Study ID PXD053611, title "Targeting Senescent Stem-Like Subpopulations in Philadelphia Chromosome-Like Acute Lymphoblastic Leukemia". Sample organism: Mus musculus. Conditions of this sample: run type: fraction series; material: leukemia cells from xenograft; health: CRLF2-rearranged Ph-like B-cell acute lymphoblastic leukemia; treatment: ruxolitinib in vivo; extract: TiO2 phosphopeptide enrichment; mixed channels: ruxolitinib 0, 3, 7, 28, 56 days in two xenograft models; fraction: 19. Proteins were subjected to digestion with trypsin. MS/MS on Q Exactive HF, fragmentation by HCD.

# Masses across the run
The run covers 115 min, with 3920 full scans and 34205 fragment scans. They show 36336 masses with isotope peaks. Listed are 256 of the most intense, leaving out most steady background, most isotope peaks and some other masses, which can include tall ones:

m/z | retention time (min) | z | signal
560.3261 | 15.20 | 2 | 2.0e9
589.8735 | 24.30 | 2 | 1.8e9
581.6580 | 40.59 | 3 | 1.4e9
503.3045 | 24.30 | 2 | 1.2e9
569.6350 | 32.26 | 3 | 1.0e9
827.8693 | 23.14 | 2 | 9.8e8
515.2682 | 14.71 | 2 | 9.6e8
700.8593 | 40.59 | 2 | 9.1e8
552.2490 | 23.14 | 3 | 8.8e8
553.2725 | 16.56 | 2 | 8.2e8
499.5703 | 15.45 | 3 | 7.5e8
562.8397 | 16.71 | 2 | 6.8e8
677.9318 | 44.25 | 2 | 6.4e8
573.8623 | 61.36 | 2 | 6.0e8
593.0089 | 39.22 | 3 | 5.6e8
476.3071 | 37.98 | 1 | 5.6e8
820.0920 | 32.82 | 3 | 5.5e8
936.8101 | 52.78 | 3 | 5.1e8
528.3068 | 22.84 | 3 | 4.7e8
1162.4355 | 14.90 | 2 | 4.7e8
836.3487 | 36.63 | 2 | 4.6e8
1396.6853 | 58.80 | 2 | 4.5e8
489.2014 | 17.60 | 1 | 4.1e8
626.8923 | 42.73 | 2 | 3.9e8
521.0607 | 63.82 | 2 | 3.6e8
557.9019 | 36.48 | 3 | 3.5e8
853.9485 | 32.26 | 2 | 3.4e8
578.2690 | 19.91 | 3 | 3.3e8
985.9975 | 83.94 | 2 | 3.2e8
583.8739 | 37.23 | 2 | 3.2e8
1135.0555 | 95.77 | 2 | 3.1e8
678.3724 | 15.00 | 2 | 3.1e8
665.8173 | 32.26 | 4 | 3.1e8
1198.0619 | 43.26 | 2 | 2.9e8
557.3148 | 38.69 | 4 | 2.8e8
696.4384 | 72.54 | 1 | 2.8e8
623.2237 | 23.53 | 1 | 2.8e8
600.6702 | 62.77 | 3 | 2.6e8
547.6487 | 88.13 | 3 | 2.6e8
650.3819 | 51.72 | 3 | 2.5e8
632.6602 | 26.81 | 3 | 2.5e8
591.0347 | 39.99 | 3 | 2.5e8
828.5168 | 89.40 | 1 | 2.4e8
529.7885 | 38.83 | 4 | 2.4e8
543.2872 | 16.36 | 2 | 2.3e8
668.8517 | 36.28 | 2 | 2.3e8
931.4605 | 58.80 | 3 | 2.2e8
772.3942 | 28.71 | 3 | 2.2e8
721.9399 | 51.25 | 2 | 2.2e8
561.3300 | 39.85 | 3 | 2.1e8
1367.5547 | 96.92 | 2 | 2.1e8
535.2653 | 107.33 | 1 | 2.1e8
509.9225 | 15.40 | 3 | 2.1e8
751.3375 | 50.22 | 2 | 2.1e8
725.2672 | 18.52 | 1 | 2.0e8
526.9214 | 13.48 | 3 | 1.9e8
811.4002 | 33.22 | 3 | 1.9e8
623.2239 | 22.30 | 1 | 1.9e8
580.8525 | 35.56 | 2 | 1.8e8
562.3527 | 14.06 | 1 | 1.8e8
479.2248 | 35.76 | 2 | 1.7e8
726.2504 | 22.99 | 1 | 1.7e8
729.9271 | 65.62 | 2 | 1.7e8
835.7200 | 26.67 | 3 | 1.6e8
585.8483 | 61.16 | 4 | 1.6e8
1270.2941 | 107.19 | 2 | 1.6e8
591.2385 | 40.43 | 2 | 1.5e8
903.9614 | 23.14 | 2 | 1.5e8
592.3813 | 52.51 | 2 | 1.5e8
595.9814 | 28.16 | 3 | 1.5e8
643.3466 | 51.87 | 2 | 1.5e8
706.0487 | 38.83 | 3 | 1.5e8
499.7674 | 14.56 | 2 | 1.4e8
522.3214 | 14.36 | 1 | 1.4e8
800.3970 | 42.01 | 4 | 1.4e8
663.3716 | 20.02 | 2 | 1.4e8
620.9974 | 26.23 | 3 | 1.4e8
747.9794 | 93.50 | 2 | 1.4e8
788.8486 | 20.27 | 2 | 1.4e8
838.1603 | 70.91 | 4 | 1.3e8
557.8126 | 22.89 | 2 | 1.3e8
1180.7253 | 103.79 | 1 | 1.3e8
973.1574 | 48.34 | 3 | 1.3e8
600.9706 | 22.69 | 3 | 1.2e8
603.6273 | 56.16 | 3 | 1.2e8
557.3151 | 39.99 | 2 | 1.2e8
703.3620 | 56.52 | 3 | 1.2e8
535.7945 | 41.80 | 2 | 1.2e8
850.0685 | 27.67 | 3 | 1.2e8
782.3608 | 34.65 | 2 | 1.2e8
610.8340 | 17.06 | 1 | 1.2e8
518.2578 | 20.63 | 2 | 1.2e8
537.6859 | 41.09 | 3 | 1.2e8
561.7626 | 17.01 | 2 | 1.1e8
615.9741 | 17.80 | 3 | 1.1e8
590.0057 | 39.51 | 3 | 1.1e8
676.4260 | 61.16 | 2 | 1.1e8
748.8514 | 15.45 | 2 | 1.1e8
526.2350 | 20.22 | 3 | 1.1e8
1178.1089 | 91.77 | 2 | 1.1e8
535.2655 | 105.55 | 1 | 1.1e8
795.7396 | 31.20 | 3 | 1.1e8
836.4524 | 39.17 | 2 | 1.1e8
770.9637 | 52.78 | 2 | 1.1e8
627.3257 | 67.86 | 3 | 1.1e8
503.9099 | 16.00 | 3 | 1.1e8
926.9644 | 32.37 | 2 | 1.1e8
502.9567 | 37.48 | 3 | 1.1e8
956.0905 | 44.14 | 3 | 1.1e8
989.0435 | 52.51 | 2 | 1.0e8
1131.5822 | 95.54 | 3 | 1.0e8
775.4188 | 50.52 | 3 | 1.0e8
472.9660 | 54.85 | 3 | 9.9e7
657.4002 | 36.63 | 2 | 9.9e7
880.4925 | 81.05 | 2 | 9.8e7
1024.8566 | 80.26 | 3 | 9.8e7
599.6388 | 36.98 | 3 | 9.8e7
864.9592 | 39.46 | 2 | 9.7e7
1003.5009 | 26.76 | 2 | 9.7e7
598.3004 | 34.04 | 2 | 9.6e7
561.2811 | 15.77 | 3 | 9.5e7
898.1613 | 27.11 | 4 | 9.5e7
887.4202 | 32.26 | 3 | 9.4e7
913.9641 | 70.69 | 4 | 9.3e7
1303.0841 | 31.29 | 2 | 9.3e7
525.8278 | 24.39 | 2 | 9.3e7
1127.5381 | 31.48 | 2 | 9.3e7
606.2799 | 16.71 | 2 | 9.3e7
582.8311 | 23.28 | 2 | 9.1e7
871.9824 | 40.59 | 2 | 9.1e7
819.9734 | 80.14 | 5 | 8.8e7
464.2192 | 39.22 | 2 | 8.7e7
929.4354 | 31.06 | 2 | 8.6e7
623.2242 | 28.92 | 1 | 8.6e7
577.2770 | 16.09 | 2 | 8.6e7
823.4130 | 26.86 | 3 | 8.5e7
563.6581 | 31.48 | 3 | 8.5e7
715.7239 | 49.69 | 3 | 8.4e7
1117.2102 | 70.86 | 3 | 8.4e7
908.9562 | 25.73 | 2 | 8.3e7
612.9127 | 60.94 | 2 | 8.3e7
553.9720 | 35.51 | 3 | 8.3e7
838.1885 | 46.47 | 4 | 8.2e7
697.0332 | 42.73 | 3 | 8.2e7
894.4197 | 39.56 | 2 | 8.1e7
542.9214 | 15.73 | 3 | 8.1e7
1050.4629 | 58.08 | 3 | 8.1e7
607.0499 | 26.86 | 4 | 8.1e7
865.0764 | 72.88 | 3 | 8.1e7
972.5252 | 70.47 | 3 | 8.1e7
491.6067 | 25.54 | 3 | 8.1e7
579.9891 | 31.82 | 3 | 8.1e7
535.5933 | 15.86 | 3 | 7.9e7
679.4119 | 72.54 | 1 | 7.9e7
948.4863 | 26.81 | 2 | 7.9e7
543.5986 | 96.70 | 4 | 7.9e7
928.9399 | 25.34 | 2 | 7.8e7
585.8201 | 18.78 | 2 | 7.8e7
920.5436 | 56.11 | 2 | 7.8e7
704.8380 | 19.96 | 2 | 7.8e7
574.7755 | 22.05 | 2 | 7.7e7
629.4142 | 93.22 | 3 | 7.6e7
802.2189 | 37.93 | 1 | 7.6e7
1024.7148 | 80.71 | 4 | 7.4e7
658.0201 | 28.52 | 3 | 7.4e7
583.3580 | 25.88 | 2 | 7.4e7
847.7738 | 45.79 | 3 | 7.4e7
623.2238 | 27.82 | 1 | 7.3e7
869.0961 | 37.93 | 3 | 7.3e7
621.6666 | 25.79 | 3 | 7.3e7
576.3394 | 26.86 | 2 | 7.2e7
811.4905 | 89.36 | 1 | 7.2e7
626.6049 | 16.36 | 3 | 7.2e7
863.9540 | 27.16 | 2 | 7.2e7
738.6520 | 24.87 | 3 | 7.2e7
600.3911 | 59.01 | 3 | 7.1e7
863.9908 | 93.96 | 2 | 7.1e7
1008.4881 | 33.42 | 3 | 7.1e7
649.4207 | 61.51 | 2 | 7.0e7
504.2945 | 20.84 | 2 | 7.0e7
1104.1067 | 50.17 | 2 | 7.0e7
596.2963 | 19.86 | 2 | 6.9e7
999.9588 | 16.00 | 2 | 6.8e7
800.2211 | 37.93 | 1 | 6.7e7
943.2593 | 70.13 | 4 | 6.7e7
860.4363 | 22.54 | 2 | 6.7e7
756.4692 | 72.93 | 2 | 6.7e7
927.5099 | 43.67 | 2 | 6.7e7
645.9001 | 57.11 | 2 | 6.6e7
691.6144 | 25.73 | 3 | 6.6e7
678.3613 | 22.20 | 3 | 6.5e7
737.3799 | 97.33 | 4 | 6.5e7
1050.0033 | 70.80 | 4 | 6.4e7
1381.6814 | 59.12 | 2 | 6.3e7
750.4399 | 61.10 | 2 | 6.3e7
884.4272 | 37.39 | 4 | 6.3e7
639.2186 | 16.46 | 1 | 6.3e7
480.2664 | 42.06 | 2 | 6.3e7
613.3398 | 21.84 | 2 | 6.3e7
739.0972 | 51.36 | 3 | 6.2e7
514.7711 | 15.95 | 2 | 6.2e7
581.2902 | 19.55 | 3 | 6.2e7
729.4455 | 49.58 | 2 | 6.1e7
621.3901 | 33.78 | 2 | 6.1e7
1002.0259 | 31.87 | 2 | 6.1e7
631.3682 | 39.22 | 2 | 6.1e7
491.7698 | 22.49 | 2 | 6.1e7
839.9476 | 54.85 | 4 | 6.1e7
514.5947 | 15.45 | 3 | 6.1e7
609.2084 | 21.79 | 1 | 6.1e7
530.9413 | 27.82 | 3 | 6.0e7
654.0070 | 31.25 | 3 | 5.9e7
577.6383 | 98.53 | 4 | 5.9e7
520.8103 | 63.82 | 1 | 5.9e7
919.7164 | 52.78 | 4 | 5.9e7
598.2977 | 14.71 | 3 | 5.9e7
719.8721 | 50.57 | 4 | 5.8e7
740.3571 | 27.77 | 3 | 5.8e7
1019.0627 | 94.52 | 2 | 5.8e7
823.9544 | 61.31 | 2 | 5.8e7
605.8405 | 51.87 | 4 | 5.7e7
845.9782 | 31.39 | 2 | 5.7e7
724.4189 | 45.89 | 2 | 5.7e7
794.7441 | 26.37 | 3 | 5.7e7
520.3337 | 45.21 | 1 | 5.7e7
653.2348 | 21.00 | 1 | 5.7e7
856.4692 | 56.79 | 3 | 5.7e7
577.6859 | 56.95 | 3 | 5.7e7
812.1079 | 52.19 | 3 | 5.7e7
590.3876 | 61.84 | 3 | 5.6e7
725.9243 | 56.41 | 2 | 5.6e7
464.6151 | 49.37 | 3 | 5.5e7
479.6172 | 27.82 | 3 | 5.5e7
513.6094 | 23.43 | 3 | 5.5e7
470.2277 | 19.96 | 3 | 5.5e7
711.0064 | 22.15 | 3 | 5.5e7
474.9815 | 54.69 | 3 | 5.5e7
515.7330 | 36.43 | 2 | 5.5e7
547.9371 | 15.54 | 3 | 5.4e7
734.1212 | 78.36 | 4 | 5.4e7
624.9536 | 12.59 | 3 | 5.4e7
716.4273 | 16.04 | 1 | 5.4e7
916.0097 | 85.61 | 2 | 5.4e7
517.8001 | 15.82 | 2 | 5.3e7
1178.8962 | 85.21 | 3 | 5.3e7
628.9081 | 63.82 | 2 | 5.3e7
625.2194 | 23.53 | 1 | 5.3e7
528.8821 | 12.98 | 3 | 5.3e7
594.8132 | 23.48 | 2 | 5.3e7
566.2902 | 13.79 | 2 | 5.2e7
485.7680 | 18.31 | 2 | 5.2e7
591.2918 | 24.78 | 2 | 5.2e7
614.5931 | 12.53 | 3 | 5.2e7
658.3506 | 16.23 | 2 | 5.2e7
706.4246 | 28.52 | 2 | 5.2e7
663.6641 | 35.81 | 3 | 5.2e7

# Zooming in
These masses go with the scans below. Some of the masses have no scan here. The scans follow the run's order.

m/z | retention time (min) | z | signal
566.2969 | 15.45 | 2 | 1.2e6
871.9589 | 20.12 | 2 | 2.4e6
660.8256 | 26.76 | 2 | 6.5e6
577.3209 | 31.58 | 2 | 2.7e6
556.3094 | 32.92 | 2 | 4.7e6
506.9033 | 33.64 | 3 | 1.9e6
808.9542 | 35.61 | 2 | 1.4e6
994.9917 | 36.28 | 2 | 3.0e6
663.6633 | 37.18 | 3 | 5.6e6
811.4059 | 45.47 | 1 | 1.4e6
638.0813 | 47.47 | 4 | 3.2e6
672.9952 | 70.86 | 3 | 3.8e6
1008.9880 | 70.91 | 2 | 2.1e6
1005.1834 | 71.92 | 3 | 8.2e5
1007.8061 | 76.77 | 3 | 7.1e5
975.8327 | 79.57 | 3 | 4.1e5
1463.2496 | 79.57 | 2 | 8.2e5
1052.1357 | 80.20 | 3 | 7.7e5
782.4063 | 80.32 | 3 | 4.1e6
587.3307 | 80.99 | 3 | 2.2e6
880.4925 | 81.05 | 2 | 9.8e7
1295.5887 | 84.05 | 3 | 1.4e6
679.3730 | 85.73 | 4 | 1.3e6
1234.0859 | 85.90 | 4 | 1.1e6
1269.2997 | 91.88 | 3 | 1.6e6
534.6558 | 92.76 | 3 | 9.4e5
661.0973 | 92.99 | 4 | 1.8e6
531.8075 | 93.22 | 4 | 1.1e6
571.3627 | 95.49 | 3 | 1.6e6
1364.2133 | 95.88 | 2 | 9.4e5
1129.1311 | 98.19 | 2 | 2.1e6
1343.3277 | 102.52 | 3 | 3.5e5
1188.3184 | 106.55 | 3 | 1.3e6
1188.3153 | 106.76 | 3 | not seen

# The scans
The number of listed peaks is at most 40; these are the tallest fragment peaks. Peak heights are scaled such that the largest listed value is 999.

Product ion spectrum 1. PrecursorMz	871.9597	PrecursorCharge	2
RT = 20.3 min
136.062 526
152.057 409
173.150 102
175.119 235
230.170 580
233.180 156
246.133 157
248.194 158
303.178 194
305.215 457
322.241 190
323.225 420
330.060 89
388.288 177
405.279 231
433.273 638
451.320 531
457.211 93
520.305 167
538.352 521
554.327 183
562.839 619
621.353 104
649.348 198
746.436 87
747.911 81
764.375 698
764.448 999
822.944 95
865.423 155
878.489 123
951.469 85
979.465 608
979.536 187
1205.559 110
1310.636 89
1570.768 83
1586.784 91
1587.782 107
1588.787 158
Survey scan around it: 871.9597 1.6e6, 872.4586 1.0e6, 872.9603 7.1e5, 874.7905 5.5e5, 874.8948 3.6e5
Leading candidate: [TMTpro]-QSEDTNPESK[TMTpro], 99%
Fragment annotation:
y4+	764.448
b4+	764.375
b1+	433.273
b6+	979.465
y1+	451.320
y2+	538.352
intact tag	305.215
a1+	405.279
b3+	649.348
y6+	979.536
b2+	520.305
b5+	865.423
y5+	878.489
b8+	1205.559
a3+	621.353
y9+	1310.636
y4-H2O+	746.436
a6+	951.469

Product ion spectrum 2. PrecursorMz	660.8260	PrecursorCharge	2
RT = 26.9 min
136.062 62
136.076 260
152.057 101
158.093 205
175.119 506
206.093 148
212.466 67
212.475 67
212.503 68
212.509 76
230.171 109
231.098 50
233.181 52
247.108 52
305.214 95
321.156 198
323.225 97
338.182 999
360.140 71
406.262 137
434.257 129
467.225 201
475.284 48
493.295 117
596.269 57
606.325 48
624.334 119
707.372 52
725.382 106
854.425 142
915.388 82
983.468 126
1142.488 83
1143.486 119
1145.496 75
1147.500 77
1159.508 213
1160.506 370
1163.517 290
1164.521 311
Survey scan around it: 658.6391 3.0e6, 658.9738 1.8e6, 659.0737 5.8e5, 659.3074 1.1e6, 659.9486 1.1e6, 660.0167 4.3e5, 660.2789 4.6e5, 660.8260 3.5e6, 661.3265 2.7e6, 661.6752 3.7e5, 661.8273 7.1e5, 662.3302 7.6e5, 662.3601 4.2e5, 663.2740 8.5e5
Leading candidate: [TMTpro]-TSMTEEYR, 99%
Fragment annotation:
y2+	338.182
y1+	175.119
immonium Y	136.076
y1-NH3+	158.093
y3+	467.225
y2-NH3+	321.156
b5+	854.425
b1+	406.262
b6+	983.468
b3+	624.334
b2+	493.295
b4+	725.382
intact tag	305.214
y7+	915.388
int(TEE)	360.140
y4+	596.269
b4-H2O+	707.372
int(TE)	231.098
b2-H2O+	475.284
b3-H2O+	606.325

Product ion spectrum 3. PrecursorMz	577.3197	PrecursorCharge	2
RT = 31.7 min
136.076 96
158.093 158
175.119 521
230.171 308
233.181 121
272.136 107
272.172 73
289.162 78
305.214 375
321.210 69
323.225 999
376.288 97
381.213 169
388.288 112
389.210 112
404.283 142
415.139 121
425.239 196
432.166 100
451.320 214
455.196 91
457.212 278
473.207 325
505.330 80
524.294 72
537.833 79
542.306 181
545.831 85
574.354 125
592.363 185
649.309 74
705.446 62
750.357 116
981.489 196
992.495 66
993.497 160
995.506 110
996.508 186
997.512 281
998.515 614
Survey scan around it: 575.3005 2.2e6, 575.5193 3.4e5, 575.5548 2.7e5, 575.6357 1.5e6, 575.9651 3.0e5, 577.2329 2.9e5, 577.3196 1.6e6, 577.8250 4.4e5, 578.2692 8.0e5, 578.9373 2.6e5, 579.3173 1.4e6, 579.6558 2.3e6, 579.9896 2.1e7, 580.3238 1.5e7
Leading candidate: [TMTpro]-VTSLC[Carbamidomethyl]NR, 99%
Fragment annotation:
y1+	175.119
intact tag	305.214
b3+	592.363
y1-NH3+	158.093
b1+	404.283
b3-H2O+	574.354
y6+	750.357
y2-NH3+	272.136
y3-NH3+	432.166
a1+	376.288
b2+	505.330
y2+	289.162
y5+	649.309
b4+	705.446

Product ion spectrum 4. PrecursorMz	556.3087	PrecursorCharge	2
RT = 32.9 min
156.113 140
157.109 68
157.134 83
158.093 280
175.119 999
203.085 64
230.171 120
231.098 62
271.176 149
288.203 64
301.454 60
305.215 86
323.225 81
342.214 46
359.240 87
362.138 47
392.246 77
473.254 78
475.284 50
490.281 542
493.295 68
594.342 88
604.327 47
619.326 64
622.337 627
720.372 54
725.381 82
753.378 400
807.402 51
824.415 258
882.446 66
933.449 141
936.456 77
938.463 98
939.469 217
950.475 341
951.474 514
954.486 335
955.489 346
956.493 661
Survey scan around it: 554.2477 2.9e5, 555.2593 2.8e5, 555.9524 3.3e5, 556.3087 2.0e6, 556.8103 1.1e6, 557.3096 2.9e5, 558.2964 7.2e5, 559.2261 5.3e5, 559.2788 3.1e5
Leading candidate: [TMTpro]-STEMALR, 99%
Fragment annotation:
y1+	175.119
b3+	622.337
y4+	490.281
b4+	753.378
y1-NH3+	158.093
b5+	824.415
y2-NH3+	271.176
a3+	594.342
y3+	359.240
intact tag	305.215
a4+	725.381
y4-NH3+	473.254
b1+	392.246
y1-H2O+	157.109
b2+	493.295
y5+	619.326
int(MA)	203.085
y2+	288.203
int(TE)	231.098
y6+	720.372
b2-H2O+	475.284
int(TEM)	362.138
b3-H2O+	604.327
y3-NH3+	342.214

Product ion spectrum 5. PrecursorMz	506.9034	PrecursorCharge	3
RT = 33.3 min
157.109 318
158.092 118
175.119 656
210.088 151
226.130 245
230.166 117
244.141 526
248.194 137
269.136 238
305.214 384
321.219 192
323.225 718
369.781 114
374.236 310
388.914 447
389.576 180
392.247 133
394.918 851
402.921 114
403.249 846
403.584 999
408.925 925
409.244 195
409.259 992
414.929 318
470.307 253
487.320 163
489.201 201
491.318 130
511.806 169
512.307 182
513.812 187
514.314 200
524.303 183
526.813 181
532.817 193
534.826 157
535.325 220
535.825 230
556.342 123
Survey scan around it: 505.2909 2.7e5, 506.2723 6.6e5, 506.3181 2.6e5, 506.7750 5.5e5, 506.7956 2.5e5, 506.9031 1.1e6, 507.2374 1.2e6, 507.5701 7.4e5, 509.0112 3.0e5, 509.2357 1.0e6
Leading candidate: none found

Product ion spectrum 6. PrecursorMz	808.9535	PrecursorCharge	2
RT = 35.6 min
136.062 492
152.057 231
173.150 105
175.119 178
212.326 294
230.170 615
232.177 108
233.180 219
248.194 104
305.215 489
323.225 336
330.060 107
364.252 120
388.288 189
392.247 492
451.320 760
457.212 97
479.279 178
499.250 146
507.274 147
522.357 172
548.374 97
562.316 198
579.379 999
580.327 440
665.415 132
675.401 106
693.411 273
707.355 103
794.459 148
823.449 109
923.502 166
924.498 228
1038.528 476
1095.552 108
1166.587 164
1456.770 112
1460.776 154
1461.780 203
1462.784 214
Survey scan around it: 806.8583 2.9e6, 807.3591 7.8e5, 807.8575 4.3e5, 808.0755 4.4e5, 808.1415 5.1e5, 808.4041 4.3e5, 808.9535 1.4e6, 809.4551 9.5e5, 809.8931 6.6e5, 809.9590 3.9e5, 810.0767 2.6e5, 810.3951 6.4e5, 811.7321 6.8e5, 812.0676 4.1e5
Leading candidate: [TMTpro]-SSTLTDEGAK[TMTpro], 95% or [TMTpro]-SSTLTEDGAK[TMTpro], 5%
The peaks leave doubt about the order of one residue pair.
Fragment annotation for the leading candidate:
y3+	579.379
y1+	451.320
b1+	392.247
intact tag	305.215
b7+	1038.528
b3+	580.327
b4+	693.411
y6+	924.498
b3-H2O+	562.316
b2+	479.279
y2+	522.357
b9+	1166.587
b5+	794.459
a4+	665.415
a1+	364.252
y5+	823.449
b8+	1095.552
b4-H2O+	675.401

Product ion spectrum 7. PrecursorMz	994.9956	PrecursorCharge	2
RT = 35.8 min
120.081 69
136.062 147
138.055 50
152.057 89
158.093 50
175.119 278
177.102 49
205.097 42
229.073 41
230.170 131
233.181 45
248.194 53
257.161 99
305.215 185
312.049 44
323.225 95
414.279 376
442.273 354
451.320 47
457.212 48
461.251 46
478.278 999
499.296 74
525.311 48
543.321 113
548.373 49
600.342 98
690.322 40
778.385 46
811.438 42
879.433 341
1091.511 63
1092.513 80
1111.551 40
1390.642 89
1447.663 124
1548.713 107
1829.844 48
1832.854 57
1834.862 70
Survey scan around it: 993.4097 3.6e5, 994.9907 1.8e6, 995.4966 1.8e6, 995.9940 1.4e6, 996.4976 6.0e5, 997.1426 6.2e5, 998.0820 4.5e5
Leading candidate: [TMTpro]-HTGPNSPDTANDGFVR, 99%
Fragment annotation:
y4+	478.278
a1+	414.279
b1+	442.273
y8+	879.433
y1+	175.119
intact tag	305.215
b2+	543.321
y2-NH3+	257.161
b3+	600.342
y10+ isotope	1092.513
immonium F	120.081
y10+	1091.511
y1-NH3+	158.093
int(GF-CO)	177.102
b2-H2O+	525.311
y4-NH3+	461.251
y7+	778.385
int(GF)	205.097
b5+	811.438
y6-NH3+	690.322

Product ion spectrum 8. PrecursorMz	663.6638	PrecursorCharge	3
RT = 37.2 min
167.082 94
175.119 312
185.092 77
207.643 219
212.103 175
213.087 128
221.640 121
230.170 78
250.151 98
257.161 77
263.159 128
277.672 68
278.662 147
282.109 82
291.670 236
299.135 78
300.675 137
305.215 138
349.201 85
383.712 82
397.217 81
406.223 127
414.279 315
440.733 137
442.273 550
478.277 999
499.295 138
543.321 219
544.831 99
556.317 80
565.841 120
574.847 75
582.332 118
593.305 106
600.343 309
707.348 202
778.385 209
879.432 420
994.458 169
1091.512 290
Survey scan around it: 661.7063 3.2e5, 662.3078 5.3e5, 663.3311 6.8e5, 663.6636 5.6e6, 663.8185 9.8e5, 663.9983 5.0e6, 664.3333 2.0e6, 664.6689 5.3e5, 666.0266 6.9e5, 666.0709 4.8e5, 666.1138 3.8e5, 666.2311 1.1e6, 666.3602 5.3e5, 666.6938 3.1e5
The same neutral mass as scan 7, in a different charge state. The peaks in common include scan 7's b1+, b2+, b3+, y1+, y4+, y7+, y8+ and y10+.
Leading candidate: [TMTpro]-HTGPNSPDTANDGFVR, 99%
Fragment annotation:
y4+	478.277
b1+	442.273
y8+	879.432
a1+	414.279
y1+	175.119
b3+	600.343
y10+	1091.512
b3-H2O++	291.670
b2+	543.321
y7+	778.385
y6+	707.348
int(PN)	212.103
y9+	994.458
intact tag	305.215
b3++	300.675
b6-H2O++	440.733
int(PD)	213.087
b2-H2O++	263.159
b5++	406.223
b1++	221.640
b3-H2O+	582.332
y5+	593.305
int(SP-H2O)	167.082
b4++	349.201
b5-H2O++	397.217
int(PNS)	299.135
int(SP)	185.092
y2-NH3+	257.161

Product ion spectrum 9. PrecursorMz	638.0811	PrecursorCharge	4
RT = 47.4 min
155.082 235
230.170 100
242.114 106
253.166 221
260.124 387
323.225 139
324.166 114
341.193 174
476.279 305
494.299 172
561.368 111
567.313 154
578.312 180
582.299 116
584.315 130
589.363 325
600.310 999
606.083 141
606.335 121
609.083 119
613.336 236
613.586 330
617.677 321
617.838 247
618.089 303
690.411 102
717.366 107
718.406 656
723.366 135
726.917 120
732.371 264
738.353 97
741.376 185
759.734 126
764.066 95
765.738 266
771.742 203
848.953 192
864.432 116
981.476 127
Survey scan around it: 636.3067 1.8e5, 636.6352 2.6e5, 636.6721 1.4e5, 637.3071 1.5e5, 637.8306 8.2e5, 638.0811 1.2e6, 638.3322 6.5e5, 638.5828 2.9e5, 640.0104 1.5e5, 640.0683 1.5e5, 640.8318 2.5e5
Leading candidate: [TMTpro]-GNLELRPGATRPGASS[Phospho]PSRPGS at M+1, 75% or [TMTpro]-GNLELRPGATRPGAS[Phospho]SPSRPGS at M+1, 10%
The site of the modification is ambiguous.
Fragment annotation for the leading candidate:
y6+	600.310
b4+	718.406
y3+	260.124
precursor-H3PO4++++ isotope	613.586
b3+	589.363
b2+	476.279
y16-H3PO4++	732.371
precursor-H3PO4++++	613.336
int(PG)	155.082
int(PSR)	341.193
b6++	494.299
y11-H3PO4+	981.476
b11-NH3++	726.917
y6-H2O+	582.299
a3+	561.368
y3-H2O+	242.114
a4+	690.411

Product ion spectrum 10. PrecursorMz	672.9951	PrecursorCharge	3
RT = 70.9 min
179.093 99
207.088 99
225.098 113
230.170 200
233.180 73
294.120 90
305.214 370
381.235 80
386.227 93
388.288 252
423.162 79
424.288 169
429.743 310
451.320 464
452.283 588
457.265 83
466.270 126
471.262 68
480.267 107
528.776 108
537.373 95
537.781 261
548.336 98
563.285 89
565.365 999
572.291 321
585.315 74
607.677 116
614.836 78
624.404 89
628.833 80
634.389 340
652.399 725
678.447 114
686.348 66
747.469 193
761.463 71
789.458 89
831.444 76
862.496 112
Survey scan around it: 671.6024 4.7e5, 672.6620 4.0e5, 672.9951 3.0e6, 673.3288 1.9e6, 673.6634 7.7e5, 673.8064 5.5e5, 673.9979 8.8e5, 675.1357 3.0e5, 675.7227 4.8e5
Leading candidate: [TMTpro]-FLSHS[Phospho]TDS[Phospho]LNK[TMTpro], 90% or [TMTpro]-FLS[Phospho]HSTDS[Phospho]LNK[TMTpro], 5%
The site of the modification is ambiguous.
Fragment annotation for the leading candidate:
b2+	565.365
b3+	652.399
b1+	452.283
y1+	451.320
intact tag	305.214
b3-H2O+	634.389
b5-H3PO4++	429.743
b7-H3PO4++	537.781
y4-H3PO4+	747.469
a1+	424.288
y3+	678.447
int(SH)	225.098
y5-H3PO4+	862.496
b6-H3PO4++	480.267
int(SH-H2O)	207.088
y2-NH3+	548.336
a2+	537.373
b4-H2O++	386.227
a3+	624.404
b4+	789.458
a4+	761.463

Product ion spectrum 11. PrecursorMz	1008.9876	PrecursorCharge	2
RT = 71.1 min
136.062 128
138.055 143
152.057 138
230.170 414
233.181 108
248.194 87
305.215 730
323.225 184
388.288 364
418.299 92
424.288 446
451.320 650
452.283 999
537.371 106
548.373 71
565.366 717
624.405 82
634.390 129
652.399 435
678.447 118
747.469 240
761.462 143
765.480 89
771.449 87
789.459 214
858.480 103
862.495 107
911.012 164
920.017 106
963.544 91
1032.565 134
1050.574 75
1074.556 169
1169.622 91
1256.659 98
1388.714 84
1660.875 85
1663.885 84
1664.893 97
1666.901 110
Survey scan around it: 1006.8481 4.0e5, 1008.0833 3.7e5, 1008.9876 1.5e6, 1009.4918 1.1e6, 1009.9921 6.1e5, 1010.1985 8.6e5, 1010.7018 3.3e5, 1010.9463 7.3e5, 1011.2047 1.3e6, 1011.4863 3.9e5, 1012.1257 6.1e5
The same neutral mass as scan 10, in a different charge state and at about the same time. Shared peaks include scan 10's b1+, b2+, b3+, b4+, y1+ and y3+.
Leading candidate: [TMTpro]-FLSHS[Phospho]TDS[Phospho]LNK[TMTpro], 90%
Fragment annotation:
b1+	452.283
intact tag	305.215
b2+	565.366
y1+	451.320
a1+	424.288
b3+	652.399
y4-H3PO4+	747.469
b4+	789.459
b7-H3PO4+	1074.556
a4+	761.462
b3-H2O+	634.390
y3+	678.447
y5-H3PO4+	862.495
a2+	537.371
b5-H3PO4+	858.480
y6-H3PO4+	963.544
b4-H2O+	771.449
a3+	624.405

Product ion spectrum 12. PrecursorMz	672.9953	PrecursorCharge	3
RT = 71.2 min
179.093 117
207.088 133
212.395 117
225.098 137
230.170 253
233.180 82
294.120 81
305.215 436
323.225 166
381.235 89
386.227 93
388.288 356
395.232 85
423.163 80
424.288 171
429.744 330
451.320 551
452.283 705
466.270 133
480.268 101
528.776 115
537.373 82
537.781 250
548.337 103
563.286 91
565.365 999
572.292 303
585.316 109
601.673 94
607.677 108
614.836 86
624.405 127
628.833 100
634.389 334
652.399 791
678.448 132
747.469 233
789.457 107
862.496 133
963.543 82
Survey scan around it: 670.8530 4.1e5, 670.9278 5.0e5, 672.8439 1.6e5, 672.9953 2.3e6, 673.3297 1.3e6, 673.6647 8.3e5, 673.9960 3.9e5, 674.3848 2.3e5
Same precursor as scan 10 and at about the same time. Shared peaks include that scan's b1+, b2+, b3+, b4+, y1+ and y3+.
Leading candidate: [TMTpro]-FLSHS[Phospho]TDS[Phospho]LNK[TMTpro], 98%
Fragment annotation:
b2+	565.365
b3+	652.399
b1+	452.283
y1+	451.320
intact tag	305.215
b3-H2O+	634.389
b5-H3PO4++	429.744
b7-H3PO4++	537.781
y4-H3PO4+	747.469
a1+	424.288
int(SH)	225.098
y5-H3PO4+	862.496
int(SH-H2O)	207.088
y3+	678.448
a3+	624.405
b4+	789.457
y2-NH3+	548.337
b6-H3PO4++	480.268
b4-H2O++	386.227
b4++	395.232
a2+	537.373
y6-H3PO4+	963.543

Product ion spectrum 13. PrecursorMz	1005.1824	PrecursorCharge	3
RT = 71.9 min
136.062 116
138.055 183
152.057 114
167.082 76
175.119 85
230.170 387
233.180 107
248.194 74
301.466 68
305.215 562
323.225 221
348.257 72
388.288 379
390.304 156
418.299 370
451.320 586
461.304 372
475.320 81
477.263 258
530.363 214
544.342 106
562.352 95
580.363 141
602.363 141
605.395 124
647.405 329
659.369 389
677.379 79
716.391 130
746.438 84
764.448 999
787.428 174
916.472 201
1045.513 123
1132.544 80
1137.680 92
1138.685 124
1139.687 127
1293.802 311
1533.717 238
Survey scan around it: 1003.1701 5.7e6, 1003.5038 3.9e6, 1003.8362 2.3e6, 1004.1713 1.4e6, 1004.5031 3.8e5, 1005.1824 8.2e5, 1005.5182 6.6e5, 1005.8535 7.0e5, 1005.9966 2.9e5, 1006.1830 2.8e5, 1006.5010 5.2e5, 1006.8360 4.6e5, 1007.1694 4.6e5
Leading candidate: [TMTpro]-LGS[Phospho]DGAEESM[Oxidation]ETLPK[TMTpro]PSEK[TMTpro], 99%
Fragment annotation:
y4+	764.448
y1+	451.320
intact tag	305.215
b4-H3PO4+	659.369
b1+	418.299
y6++	647.405
y6+	1293.802
int(PK[TMTpro])	530.363
b7-H3PO4+	916.472
b6-H3PO4+	787.428
a1+	390.304
y2+	580.363
b5-H3PO4+	716.391
b8-H3PO4+	1045.513
b3-H3PO4+	544.342
y2-H2O+	562.352
y4-H2O+	746.438
b2+	475.320
b9-H3PO4+	1132.544

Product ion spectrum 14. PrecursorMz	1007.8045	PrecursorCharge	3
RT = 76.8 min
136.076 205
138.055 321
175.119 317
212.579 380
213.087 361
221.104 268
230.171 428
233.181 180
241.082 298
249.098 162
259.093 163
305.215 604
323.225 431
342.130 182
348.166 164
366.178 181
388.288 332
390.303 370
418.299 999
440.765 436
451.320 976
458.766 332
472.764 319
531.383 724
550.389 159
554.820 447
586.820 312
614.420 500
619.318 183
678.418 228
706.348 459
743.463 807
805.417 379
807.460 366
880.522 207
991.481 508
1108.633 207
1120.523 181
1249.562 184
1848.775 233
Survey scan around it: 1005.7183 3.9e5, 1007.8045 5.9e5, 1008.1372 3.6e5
Leading candidate: [TMTpro]-LLM[Oxidation]EHLDPDEEEEEGEVSASTNAR at M+1, 99%
Fragment annotation:
b1+	418.299
b4-CH4SO+	743.463
b2+	531.383
intact tag	305.215
y10+	991.481
b3-CH4SO+	614.420
y7+	706.348
y8+	805.417
a1+	390.303
b4+	807.460
b5++	472.764
y1+	175.119
b7++	586.820
y17+	1848.775
b3+	678.418
b5-CH4SO+	880.522
b7-CH4SO+	1108.633
y12+	1249.562
y6+	619.318
int(PDE)	342.130
int(HLD)	366.178
y11+	1120.523

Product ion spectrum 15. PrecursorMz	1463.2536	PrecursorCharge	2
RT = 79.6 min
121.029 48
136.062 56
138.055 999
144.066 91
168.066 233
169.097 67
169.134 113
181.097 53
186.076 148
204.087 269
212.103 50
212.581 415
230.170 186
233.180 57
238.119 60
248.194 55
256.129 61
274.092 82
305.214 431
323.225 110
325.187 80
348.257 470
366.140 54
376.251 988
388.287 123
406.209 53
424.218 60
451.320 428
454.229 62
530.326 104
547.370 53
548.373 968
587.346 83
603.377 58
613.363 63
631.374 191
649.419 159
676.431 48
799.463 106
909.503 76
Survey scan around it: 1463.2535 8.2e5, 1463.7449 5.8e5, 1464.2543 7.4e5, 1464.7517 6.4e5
Leading candidate: [TMTpro]-APGTPAPVQEENDSTAFMETPK[TMTpro], 90%
Fragment annotation:
b1+	376.251
y2+	548.373
a1+	348.257
intact tag	305.214
y1+	451.320
b4+	631.374
y3+	649.419
b6+	799.463
b3+	530.326
int(PVQ)	325.187
y5+	909.503
int(PA)	169.097
b4-H2O+	613.363
int(PVQE)	454.229
int(PGT)	256.129
int(PGT-H2O)	238.119
int(PGTPA)	424.218
a4+	603.377

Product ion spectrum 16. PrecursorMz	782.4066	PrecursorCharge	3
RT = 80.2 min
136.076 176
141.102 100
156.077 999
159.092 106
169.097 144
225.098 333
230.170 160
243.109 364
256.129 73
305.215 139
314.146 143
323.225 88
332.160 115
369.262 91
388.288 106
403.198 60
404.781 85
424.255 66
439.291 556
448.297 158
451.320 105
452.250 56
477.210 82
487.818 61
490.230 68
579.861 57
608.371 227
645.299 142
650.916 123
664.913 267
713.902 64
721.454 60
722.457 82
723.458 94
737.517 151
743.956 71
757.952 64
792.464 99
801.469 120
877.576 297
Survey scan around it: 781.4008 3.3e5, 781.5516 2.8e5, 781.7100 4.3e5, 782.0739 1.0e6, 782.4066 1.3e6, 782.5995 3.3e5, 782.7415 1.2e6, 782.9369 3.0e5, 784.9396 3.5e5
Leading candidate: [TMTpro]-K[TMTpro]AS[Phospho]PPSGLWSPAYASH at M+1, 90%
Fragment annotation:
y1+	156.077
b3-H3PO4++	439.291
y2+	243.109
y2-H2O+	225.098
b3-H3PO4+	877.576
b8-H3PO4++	664.913
b7-H3PO4++	608.371
immonium Y	136.076
b1+	737.517
int(PA)	169.097
y3+	314.146
y6+	645.299
intact tag	305.215
b10-H3PO4++	801.469
int(PAY)	332.160
immonium W	159.092
int(PA-CO)	141.102
b1++	369.262
b2++	404.781
y4+	477.210
int(SPA)	256.129
int(PAYAS)	490.230
b8++	713.902
b9-H3PO4++	757.952
b4-H3PO4++	487.818
int(PAYA)	403.198
b6-H3PO4++	579.861
int(PPSGL)	452.250

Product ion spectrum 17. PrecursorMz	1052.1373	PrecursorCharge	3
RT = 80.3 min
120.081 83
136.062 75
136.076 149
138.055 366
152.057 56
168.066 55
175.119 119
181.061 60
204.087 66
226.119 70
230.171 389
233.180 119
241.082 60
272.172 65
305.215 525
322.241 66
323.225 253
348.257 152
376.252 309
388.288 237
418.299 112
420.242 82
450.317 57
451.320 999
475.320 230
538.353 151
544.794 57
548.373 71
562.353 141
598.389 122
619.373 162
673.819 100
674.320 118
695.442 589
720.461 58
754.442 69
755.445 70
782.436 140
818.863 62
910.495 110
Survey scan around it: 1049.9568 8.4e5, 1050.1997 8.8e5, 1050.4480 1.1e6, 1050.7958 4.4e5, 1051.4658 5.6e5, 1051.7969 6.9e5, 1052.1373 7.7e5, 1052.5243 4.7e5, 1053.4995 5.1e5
Leading candidate: [TMTpro]-AVSGYQS[Phospho]HDDSSDNSEC[Carbamidomethyl]SFPFK[TMTpro] at M+2, 80% or another sequence or form, 20%
Fragment annotation:
y1+	451.320
y3+	695.442
intact tag	305.215
b1+	376.252
b2+	475.320
b4+	619.373
a1+	348.257
immonium Y	136.076
b3+	562.353
b5+	782.436
y2+	598.389
b10-H3PO4++ isotope	674.320
b6+	910.495
b10-H3PO4++	673.819
immonium F	120.081
a5+ isotope	755.445
a5+	754.442

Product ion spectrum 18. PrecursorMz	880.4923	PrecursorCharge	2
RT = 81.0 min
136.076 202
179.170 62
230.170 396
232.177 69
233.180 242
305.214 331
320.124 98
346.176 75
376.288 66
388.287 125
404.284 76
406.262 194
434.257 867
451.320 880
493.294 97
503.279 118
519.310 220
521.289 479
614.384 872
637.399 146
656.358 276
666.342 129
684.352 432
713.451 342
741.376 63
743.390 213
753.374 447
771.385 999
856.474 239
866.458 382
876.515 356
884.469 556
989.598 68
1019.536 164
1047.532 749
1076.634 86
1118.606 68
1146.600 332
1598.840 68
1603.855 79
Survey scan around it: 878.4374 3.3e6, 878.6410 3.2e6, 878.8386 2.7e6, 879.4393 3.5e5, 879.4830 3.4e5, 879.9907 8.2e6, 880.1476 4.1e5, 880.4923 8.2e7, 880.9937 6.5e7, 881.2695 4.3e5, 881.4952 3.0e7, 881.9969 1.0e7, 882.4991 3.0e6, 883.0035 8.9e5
Leading candidate: [TMTpro]-ESYSIYVYK[TMTpro], 99%
Fragment annotation:
b4+	771.385
y1+	451.320
y2+	614.384
b1+	434.257
b6+	1047.532
b5+	884.469
b2+	521.289
b4-H2O+	753.374
b3+	684.352
b5-H2O+	866.458
y4+	876.515
y3+	713.451
b7+	1146.600
intact tag	305.214
a3+	656.358
a5+	856.474
a4+	743.390
immonium Y	136.076
a1+	406.262
a6+	1019.536
b3-H2O+	666.342
b2-H2O+	503.279
a2+	493.294
y6+	1076.634
y5+	989.598
a7+	1118.606

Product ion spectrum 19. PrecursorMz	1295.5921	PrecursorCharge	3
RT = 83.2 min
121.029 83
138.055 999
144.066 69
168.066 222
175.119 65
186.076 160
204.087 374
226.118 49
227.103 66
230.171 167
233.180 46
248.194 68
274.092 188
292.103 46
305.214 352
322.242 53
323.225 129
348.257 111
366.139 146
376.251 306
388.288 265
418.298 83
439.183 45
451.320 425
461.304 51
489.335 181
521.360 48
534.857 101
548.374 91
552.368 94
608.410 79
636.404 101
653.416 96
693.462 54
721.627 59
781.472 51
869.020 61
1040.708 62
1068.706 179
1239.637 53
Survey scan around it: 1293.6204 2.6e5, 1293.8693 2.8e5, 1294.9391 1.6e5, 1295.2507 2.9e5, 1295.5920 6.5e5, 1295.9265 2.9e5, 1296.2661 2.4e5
Leading candidate: no peptide assigned

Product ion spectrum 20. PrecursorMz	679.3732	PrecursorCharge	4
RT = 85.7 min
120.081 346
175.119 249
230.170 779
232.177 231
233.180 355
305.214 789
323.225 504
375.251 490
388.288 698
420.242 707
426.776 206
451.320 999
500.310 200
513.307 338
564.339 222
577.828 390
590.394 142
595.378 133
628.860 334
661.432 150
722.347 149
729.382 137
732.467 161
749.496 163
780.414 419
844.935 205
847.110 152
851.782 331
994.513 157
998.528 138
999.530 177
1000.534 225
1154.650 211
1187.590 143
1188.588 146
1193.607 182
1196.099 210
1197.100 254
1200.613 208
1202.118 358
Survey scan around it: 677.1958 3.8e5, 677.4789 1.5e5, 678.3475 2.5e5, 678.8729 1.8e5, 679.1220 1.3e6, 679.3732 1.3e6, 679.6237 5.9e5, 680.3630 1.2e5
Leading candidate: [TMTpro]-DK[TMTpro]FQETSDEFEAARK[TMTpro] at M+1, 99%
Fragment annotation:
y1+	451.320
intact tag	305.214
b1+	420.242
y4++	375.251
b8++	780.414
y7++	577.828
immonium F	120.081
y6++	513.307
b5++	628.860
b4++	564.339
y7+	1154.650
b2++	426.776
b9++	844.935
b3++	500.310
y4+	749.496
y4-NH3+	732.467
y3-NH3+	661.432
y2-NH3+	590.394
y10++	729.382

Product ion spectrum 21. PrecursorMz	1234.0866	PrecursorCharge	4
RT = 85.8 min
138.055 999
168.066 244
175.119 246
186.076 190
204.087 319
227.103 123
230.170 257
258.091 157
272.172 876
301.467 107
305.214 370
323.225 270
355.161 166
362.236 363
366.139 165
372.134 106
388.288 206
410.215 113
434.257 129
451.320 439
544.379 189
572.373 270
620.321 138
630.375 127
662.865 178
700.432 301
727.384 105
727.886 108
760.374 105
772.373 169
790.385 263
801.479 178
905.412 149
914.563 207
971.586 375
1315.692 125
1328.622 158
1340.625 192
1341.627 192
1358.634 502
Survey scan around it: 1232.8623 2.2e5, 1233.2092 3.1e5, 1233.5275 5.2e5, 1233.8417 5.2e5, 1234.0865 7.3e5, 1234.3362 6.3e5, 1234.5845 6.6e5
Leading candidate: [TMTpro]-GPIQTLGHTDESASDK[TMTpro]GPTQM[Oxidation]PC[Carbamidomethyl]NSLQPEQVDSFQSS[Phospho]PR at M+2, 55% or [TMTpro]-GPIQTLGHTDESASDK[TMTpro]GPTQM[Oxidation]PC[Carbamidomethyl]NSLQPEQVDSFQS[Phospho]SPR at M+2, 5% or [TMTpro]-GPIQTLGHTDESASDK[TMTpro]GP[Oxidation]TQMPC[Carbamidomethyl]NSLQPEQVDSFQSS[Phospho]PR at M+2, 5% or [TMTpro]-GPIQTLGHTDESASDK[TMTpro]GPTQMP[Oxidation]C[Carbamidomethyl]NSLQPEQVDSFQSS[Phospho]PR at M+2, 5% or another sequence or form, 30%
The site of the modification is ambiguous.
Fragment annotation for the leading candidate:
y2+	272.172
y12-H3PO4+	1358.634
b7+	971.586
intact tag	305.214
b1+	362.236
b4+	700.432
b3+	572.373
y7-H3PO4+	790.385
y1+	175.119
b6+	914.563
a3+	544.379
b5+	801.479
b10++	662.865
int(QPE)	355.161
int(PC[Carbamidomethyl])	258.091
y8-H3PO4+	905.412
int(PE)	227.103
b11++ isotope	727.886
int(PC[Carbamidomethyl]N)	372.134
b11++	727.384

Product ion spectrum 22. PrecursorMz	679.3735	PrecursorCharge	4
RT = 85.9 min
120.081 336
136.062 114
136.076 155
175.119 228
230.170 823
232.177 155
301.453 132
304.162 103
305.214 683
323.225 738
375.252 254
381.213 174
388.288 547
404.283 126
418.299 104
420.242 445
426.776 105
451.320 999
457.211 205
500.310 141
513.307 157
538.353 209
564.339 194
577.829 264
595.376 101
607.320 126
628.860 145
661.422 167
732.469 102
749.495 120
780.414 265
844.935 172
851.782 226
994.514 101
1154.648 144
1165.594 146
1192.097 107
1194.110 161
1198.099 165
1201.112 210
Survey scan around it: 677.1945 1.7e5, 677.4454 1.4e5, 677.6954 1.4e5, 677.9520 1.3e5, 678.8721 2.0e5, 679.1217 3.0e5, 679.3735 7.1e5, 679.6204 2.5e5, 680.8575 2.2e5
Leading candidate: [TMTpro]-DK[TMTpro]FQETSDEFEAARK[TMTpro] at M+1, 99%
Fragment annotation:
y1+	451.320
intact tag	305.214
b1+	420.242
immonium F	120.081
b8++	780.414
y7++	577.829
y4++	375.252
b4++	564.339
b9++	844.935
y6++	513.307
b5++	628.860
y7+	1154.648
b3++	500.310
y4+	749.495
b2++	426.776
y4-NH3+	732.469

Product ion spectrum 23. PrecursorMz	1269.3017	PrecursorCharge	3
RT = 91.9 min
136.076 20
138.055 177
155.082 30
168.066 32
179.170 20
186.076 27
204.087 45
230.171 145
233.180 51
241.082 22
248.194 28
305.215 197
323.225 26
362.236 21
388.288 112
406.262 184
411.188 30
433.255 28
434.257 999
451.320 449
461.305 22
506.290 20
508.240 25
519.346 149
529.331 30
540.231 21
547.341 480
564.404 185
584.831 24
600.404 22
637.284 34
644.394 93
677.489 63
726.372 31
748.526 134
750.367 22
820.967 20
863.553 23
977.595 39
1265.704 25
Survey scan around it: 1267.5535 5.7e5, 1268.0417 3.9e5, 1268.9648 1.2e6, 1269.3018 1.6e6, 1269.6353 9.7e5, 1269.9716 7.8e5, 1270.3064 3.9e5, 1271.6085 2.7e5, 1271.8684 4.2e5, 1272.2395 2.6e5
Leading candidate: [TMTpro]-ELPPPS[Phospho]EEIK[TMTpro]TGEDEDEEDNDALLK[TMTpro] at M+1, 65% or [TMTpro]-ELPPPSEEIK[TMTpro]T[Phospho]GEDEDEEDNDALLK[TMTpro] at M+1, 25%
The site of the modification is ambiguous.
Fragment annotation for the leading candidate:
b1+	434.257
b2+	547.341
y1+	451.320
intact tag	305.215
y2+	564.404
a1+	406.262
a2+	519.346
y4+	748.526
b3+	644.394
y3+	677.489
y6+	977.595
b2-H2O+	529.331
y5+	863.553

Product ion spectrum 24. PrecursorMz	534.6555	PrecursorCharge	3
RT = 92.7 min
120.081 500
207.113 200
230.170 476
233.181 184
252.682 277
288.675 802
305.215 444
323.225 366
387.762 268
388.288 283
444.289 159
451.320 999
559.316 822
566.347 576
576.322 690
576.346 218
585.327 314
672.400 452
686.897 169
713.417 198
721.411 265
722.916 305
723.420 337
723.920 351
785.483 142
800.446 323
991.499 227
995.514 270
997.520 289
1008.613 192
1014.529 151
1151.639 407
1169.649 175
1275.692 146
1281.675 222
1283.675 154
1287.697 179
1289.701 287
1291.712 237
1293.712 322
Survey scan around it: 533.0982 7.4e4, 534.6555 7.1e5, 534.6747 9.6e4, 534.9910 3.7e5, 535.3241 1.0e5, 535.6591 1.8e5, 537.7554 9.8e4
Leading candidate: [TMTpro]-RDILSFDK[TMTpro], 99%
Fragment annotation:
y1+	451.320
b2-NH3+	559.316
b2++	288.675
b7++	576.322
y2+	566.347
immonium F	120.081
b3-NH3+	672.400
intact tag	305.215
b7+	1151.639
y4+	800.446
b2+	576.346
y3+	713.417
y6-H2O+	1008.613
b4-NH3+	785.483

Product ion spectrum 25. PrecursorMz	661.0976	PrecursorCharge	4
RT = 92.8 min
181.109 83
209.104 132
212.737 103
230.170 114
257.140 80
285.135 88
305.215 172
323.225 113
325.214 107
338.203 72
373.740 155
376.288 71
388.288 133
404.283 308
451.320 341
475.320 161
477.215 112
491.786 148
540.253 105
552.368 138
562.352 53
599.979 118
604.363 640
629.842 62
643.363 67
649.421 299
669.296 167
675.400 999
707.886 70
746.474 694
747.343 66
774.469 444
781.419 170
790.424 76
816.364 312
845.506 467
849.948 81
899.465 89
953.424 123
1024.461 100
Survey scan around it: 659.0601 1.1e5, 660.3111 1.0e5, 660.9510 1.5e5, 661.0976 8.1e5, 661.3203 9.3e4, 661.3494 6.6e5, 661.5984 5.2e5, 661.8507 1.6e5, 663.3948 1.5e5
Leading candidate: [TMTpro]-VAEAVAHFEAQRDS[Phospho]PPTK[TMTpro], 99%
Fragment annotation:
b4+	675.400
y4+	746.474
b3+	604.363
b6+	845.506
b5+	774.469
y1+	451.320
b1+	404.283
y3+	649.421
intact tag	305.215
y11-H3PO4++	781.419
b2+	475.320
y4++	373.740
b7++	491.786
y2+	552.368
int(AH)	209.104
y3++	325.214
b14-H3PO4++	899.465
int(HF)	285.135
int(AH-CO)	181.109
y12-H3PO4++	849.948
int(HF-CO)	257.140
a1+	376.288
y10-H3PO4++	707.886
y9-H3PO4++	643.363
b9++	629.842

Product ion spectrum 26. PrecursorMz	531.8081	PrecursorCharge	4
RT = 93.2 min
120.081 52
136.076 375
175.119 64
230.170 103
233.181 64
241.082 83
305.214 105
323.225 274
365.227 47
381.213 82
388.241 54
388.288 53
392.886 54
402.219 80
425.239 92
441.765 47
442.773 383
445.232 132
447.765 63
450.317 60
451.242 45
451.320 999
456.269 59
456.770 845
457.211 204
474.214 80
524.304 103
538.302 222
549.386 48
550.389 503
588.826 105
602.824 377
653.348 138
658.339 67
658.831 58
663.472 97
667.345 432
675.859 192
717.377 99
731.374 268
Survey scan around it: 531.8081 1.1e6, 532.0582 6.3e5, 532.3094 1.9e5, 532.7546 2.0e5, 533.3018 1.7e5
Leading candidate: [TMTpro]-RNISHYEEQLVK[TMTpro], 99%
Fragment annotation:
y1+	451.320
b5++	456.770
y2+	550.389
b8++	667.345
b7++	602.824
immonium Y	136.076
b9++	731.374
b6++	538.302
b8+++	445.232
intact tag	305.214
y3+	663.472
b7+++	402.219
b8-H2O++	658.339
b5-H2O++	447.765
b8-NH3++	658.831
b4++	388.241

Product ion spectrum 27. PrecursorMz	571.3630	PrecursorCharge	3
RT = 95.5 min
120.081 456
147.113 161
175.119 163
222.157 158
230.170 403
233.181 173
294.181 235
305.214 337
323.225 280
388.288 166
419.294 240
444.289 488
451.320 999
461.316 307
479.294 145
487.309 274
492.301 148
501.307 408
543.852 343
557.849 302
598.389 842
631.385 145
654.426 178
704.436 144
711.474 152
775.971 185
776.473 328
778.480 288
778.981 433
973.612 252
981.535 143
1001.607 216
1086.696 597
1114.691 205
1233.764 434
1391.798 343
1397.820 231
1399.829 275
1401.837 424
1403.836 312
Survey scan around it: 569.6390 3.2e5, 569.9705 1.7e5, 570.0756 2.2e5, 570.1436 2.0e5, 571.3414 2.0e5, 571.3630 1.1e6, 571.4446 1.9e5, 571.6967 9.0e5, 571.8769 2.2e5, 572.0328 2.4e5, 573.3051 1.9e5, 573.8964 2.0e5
Leading candidate: [TMTpro]-RPLTAGTLFK[TMTpro], 90%
Fragment annotation:
y1+	451.320
y2+	598.389
a8+	1086.696
immonium F	120.081
y9-H2O+	1233.764
b7++	501.307
intact tag	305.214
b1+	461.316
b8++	557.849
a7+	973.612
b7+	1001.607
b8+	1114.691
b3-NH3+	654.426
y3+	711.474
b7-H2O++	492.301
b9++	631.385

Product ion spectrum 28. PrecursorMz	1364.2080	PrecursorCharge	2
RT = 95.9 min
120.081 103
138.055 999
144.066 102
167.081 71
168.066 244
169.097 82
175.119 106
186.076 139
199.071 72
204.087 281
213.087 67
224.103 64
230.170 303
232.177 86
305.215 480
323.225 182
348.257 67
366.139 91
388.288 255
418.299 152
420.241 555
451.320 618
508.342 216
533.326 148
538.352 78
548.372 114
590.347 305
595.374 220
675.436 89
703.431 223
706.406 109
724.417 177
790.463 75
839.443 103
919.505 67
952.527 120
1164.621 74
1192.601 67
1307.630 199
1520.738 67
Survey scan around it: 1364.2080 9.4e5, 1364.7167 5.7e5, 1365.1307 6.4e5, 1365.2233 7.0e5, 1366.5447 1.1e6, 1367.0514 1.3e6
Leading candidate: [TMTpro]-DLGLSESGEDVNAAILDESGK[TMTpro], 99%
Fragment annotation:
y1+	451.320
b1+	420.241
intact tag	305.215
b3+	590.347
b4+	703.431
y3+	595.374
y2+	508.342
b10+	1307.630
y4+	724.417
b2+	533.326
y6+	952.527
y4-H2O+	706.406
y5+	839.443
a4+	675.436
b5+	790.463
b9+	1192.601
b12+	1520.738
b6+	919.505

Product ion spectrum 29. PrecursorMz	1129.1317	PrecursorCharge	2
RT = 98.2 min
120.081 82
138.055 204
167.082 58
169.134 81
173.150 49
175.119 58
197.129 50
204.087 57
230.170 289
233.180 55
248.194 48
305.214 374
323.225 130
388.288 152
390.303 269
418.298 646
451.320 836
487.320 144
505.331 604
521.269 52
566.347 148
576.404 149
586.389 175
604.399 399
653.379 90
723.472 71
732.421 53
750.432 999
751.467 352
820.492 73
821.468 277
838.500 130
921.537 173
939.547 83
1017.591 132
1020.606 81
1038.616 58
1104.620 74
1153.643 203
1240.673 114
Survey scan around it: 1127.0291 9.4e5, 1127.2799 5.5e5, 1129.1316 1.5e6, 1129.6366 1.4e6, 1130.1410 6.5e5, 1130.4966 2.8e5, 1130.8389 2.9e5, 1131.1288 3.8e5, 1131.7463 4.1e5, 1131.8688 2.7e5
Leading candidate: [TMTpro]-LSVFSTVDSPVAPSDK[TMTpro], 99%
Fragment annotation:
y4+	750.432
y1+	451.320
b1+	418.298
b2+	505.331
b3+	604.399
intact tag	305.214
b4+	751.467
y5+	821.468
a1+	390.303
b8+	1153.643
b3-H2O+	586.389
b6-H2O+	921.537
a3+	576.404
y2+	566.347
b2-H2O+	487.320
y7+	1017.591
b5+	838.500
b9+	1240.673
y3+	653.379
b6+	939.547
immonium F	120.081
int(PV-CO)	169.134
b7-H2O+	1020.606
y8+	1104.620
b5-H2O+	820.492
a4+	723.472
b7+	1038.616
y4-H2O+	732.421
int(PV)	197.129

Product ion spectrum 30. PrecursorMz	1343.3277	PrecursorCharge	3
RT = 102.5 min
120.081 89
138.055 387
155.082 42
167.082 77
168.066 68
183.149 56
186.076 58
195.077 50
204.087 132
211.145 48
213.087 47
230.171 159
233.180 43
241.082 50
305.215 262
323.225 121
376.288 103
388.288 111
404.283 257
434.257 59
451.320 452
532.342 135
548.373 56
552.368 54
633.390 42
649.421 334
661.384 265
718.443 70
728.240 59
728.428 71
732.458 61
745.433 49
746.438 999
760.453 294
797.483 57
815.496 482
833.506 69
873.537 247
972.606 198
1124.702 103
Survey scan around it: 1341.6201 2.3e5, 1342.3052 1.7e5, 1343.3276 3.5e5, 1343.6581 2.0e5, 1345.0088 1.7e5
Leading candidate: [TMTpro]-VQEVLVS[Phospho]AEEETEHPGNSATEALPLVPS[Phospho]PTK[TMTpro] at M+1, 50% or [TMTpro]-VQEVLVSAEEETEHPGNS[Phospho]ATEALPLVPS[Phospho]PTK[TMTpro] at M+1, 20% or [TMTpro]-VQEVLVSAEEET[Phospho]EHPGNSATEALPLVPS[Phospho]PTK[TMTpro] at M+1, 10% or [TMTpro]-VQEVLVSAEEETEHPGNSAT[Phospho]EALPLVPS[Phospho]PTK[TMTpro] at M+1, 10%
The site of the modification is ambiguous.
Fragment annotation for the leading candidate:
y5-H3PO4+	815.496
y1+	451.320
y3+	649.421
b4+	760.453
b3+	661.384
intact tag	305.215
b1+	404.283
b5+	873.537
b6+	972.606
b2+	532.342
a1+	376.288
y8-H3PO4+	1124.702
y4-H3PO4+	718.443
a4+	732.458
int(LP-CO)	183.149
y2+	552.368
int(LP)	211.145
a3+	633.390
int(PG)	155.082

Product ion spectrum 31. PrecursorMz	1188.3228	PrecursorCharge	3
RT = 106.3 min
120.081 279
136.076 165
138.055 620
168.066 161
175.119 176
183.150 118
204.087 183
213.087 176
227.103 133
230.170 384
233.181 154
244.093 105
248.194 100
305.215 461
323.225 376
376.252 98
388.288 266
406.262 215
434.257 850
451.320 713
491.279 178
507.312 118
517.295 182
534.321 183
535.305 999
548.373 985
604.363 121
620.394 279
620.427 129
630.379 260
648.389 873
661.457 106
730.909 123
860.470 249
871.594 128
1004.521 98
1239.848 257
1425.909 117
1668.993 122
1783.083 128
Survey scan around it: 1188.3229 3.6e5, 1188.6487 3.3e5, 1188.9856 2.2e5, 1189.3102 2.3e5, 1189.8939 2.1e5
Leading candidate: [TMTpro]-EIVPESGYSASIDEINEADLVRPLLPK[TMTpro], 90%
Fragment annotation:
y2+	548.373
b1+	434.257
y1+	451.320
intact tag	305.215
y8+	1239.848
a1+	406.262
immonium Y	136.076
y8++	620.427
y5+	871.594
y12+	1668.993
y10+	1425.909
y3+	661.457

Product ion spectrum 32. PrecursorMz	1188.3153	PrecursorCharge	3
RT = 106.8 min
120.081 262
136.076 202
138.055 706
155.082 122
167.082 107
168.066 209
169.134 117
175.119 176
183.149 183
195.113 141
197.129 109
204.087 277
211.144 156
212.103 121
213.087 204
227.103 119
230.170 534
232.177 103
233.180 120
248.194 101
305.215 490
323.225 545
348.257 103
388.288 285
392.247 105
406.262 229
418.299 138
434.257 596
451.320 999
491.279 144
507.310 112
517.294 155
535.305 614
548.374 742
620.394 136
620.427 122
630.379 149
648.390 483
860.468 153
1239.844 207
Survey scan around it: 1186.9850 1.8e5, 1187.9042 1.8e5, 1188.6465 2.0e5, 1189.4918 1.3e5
The same precursor as scan 31 and at about the same time. Shared peaks include that scan's b1+, y1+, y2+, y8+ and y8++.
Leading candidate: [TMTpro]-EIVPESGYSASIDEINEADLVRPLLPK[TMTpro], 60% or another sequence or form, 40%
Fragment annotation:
y1+	451.320
y2+	548.374
b1+	434.257
intact tag	305.215
a1+	406.262
y8+	1239.844
immonium Y	136.076
y8++	620.427

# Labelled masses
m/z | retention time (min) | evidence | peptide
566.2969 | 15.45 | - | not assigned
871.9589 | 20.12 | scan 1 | [TMTpro]-QSEDTNPESK[TMTpro]
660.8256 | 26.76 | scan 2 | [TMTpro]-TSMTEEYR
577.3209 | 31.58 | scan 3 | [TMTpro]-VTSLC[Carbamidomethyl]NR
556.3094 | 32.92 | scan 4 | [TMTpro]-STEMALR
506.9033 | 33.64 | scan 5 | not assigned
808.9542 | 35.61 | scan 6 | [TMTpro]-SSTLTDEGAK[TMTpro]
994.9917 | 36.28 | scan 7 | [TMTpro]-HTGPNSPDTANDGFVR
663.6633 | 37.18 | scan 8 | [TMTpro]-HTGPNSPDTANDGFVR
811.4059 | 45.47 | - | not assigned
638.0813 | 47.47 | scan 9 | [TMTpro]-GNLELRPGATRPGASS[Phospho]PSRPGS at M+1 (site uncertain)
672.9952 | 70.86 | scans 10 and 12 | [TMTpro]-FLSHS[Phospho]TDS[Phospho]LNK[TMTpro]
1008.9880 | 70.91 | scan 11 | [TMTpro]-FLSHS[Phospho]TDS[Phospho]LNK[TMTpro]
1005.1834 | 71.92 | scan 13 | [TMTpro]-LGS[Phospho]DGAEESM[Oxidation]ETLPK[TMTpro]PSEK[TMTpro]
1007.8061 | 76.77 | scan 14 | [TMTpro]-LLM[Oxidation]EHLDPDEEEEEGEVSASTNAR at M+1
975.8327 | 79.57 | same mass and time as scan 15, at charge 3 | [TMTpro]-APGTPAPVQEENDSTAFMETPK[TMTpro]
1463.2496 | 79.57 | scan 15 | [TMTpro]-APGTPAPVQEENDSTAFMETPK[TMTpro]
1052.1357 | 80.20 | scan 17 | [TMTpro]-AVSGYQS[Phospho]HDDSSDNSEC[Carbamidomethyl]SFPFK[TMTpro] at M+2 (uncertain)
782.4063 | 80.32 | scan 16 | [TMTpro]-K[TMTpro]AS[Phospho]PPSGLWSPAYASH at M+1
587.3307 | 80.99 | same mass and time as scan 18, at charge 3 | [TMTpro]-ESYSIYVYK[TMTpro]
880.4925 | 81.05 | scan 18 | [TMTpro]-ESYSIYVYK[TMTpro]
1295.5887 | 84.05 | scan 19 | not assigned
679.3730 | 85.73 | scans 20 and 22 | [TMTpro]-DK[TMTpro]FQETSDEFEAARK[TMTpro] at M+1
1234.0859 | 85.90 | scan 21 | [TMTpro]-GPIQTLGHTDESASDK[TMTpro]GPTQM[Oxidation]PC[Carbamidomethyl]NSLQPEQVDSFQSS[Phospho]PR at M+2 (uncertain)
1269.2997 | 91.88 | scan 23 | [TMTpro]-ELPPPS[Phospho]EEIK[TMTpro]TGEDEDEEDNDALLK[TMTpro] at M+1 (site uncertain)
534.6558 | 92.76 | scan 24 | [TMTpro]-RDILSFDK[TMTpro]
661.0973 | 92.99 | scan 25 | [TMTpro]-VAEAVAHFEAQRDS[Phospho]PPTK[TMTpro]
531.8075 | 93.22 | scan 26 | [TMTpro]-RNISHYEEQLVK[TMTpro]
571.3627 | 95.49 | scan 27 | [TMTpro]-RPLTAGTLFK[TMTpro]
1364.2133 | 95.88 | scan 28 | [TMTpro]-DLGLSESGEDVNAAILDESGK[TMTpro]
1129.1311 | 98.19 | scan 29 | [TMTpro]-LSVFSTVDSPVAPSDK[TMTpro]
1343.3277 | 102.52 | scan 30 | [TMTpro]-VQEVLVS[Phospho]AEEETEHPGNSATEALPLVPS[Phospho]PTK[TMTpro] at M+1 (site uncertain)
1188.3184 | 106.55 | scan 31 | [TMTpro]-EIVPESGYSASIDEINEADLVRPLLPK[TMTpro]
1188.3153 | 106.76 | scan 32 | [TMTpro]-EIVPESGYSASIDEINEADLVRPLLPK[TMTpro] (uncertain)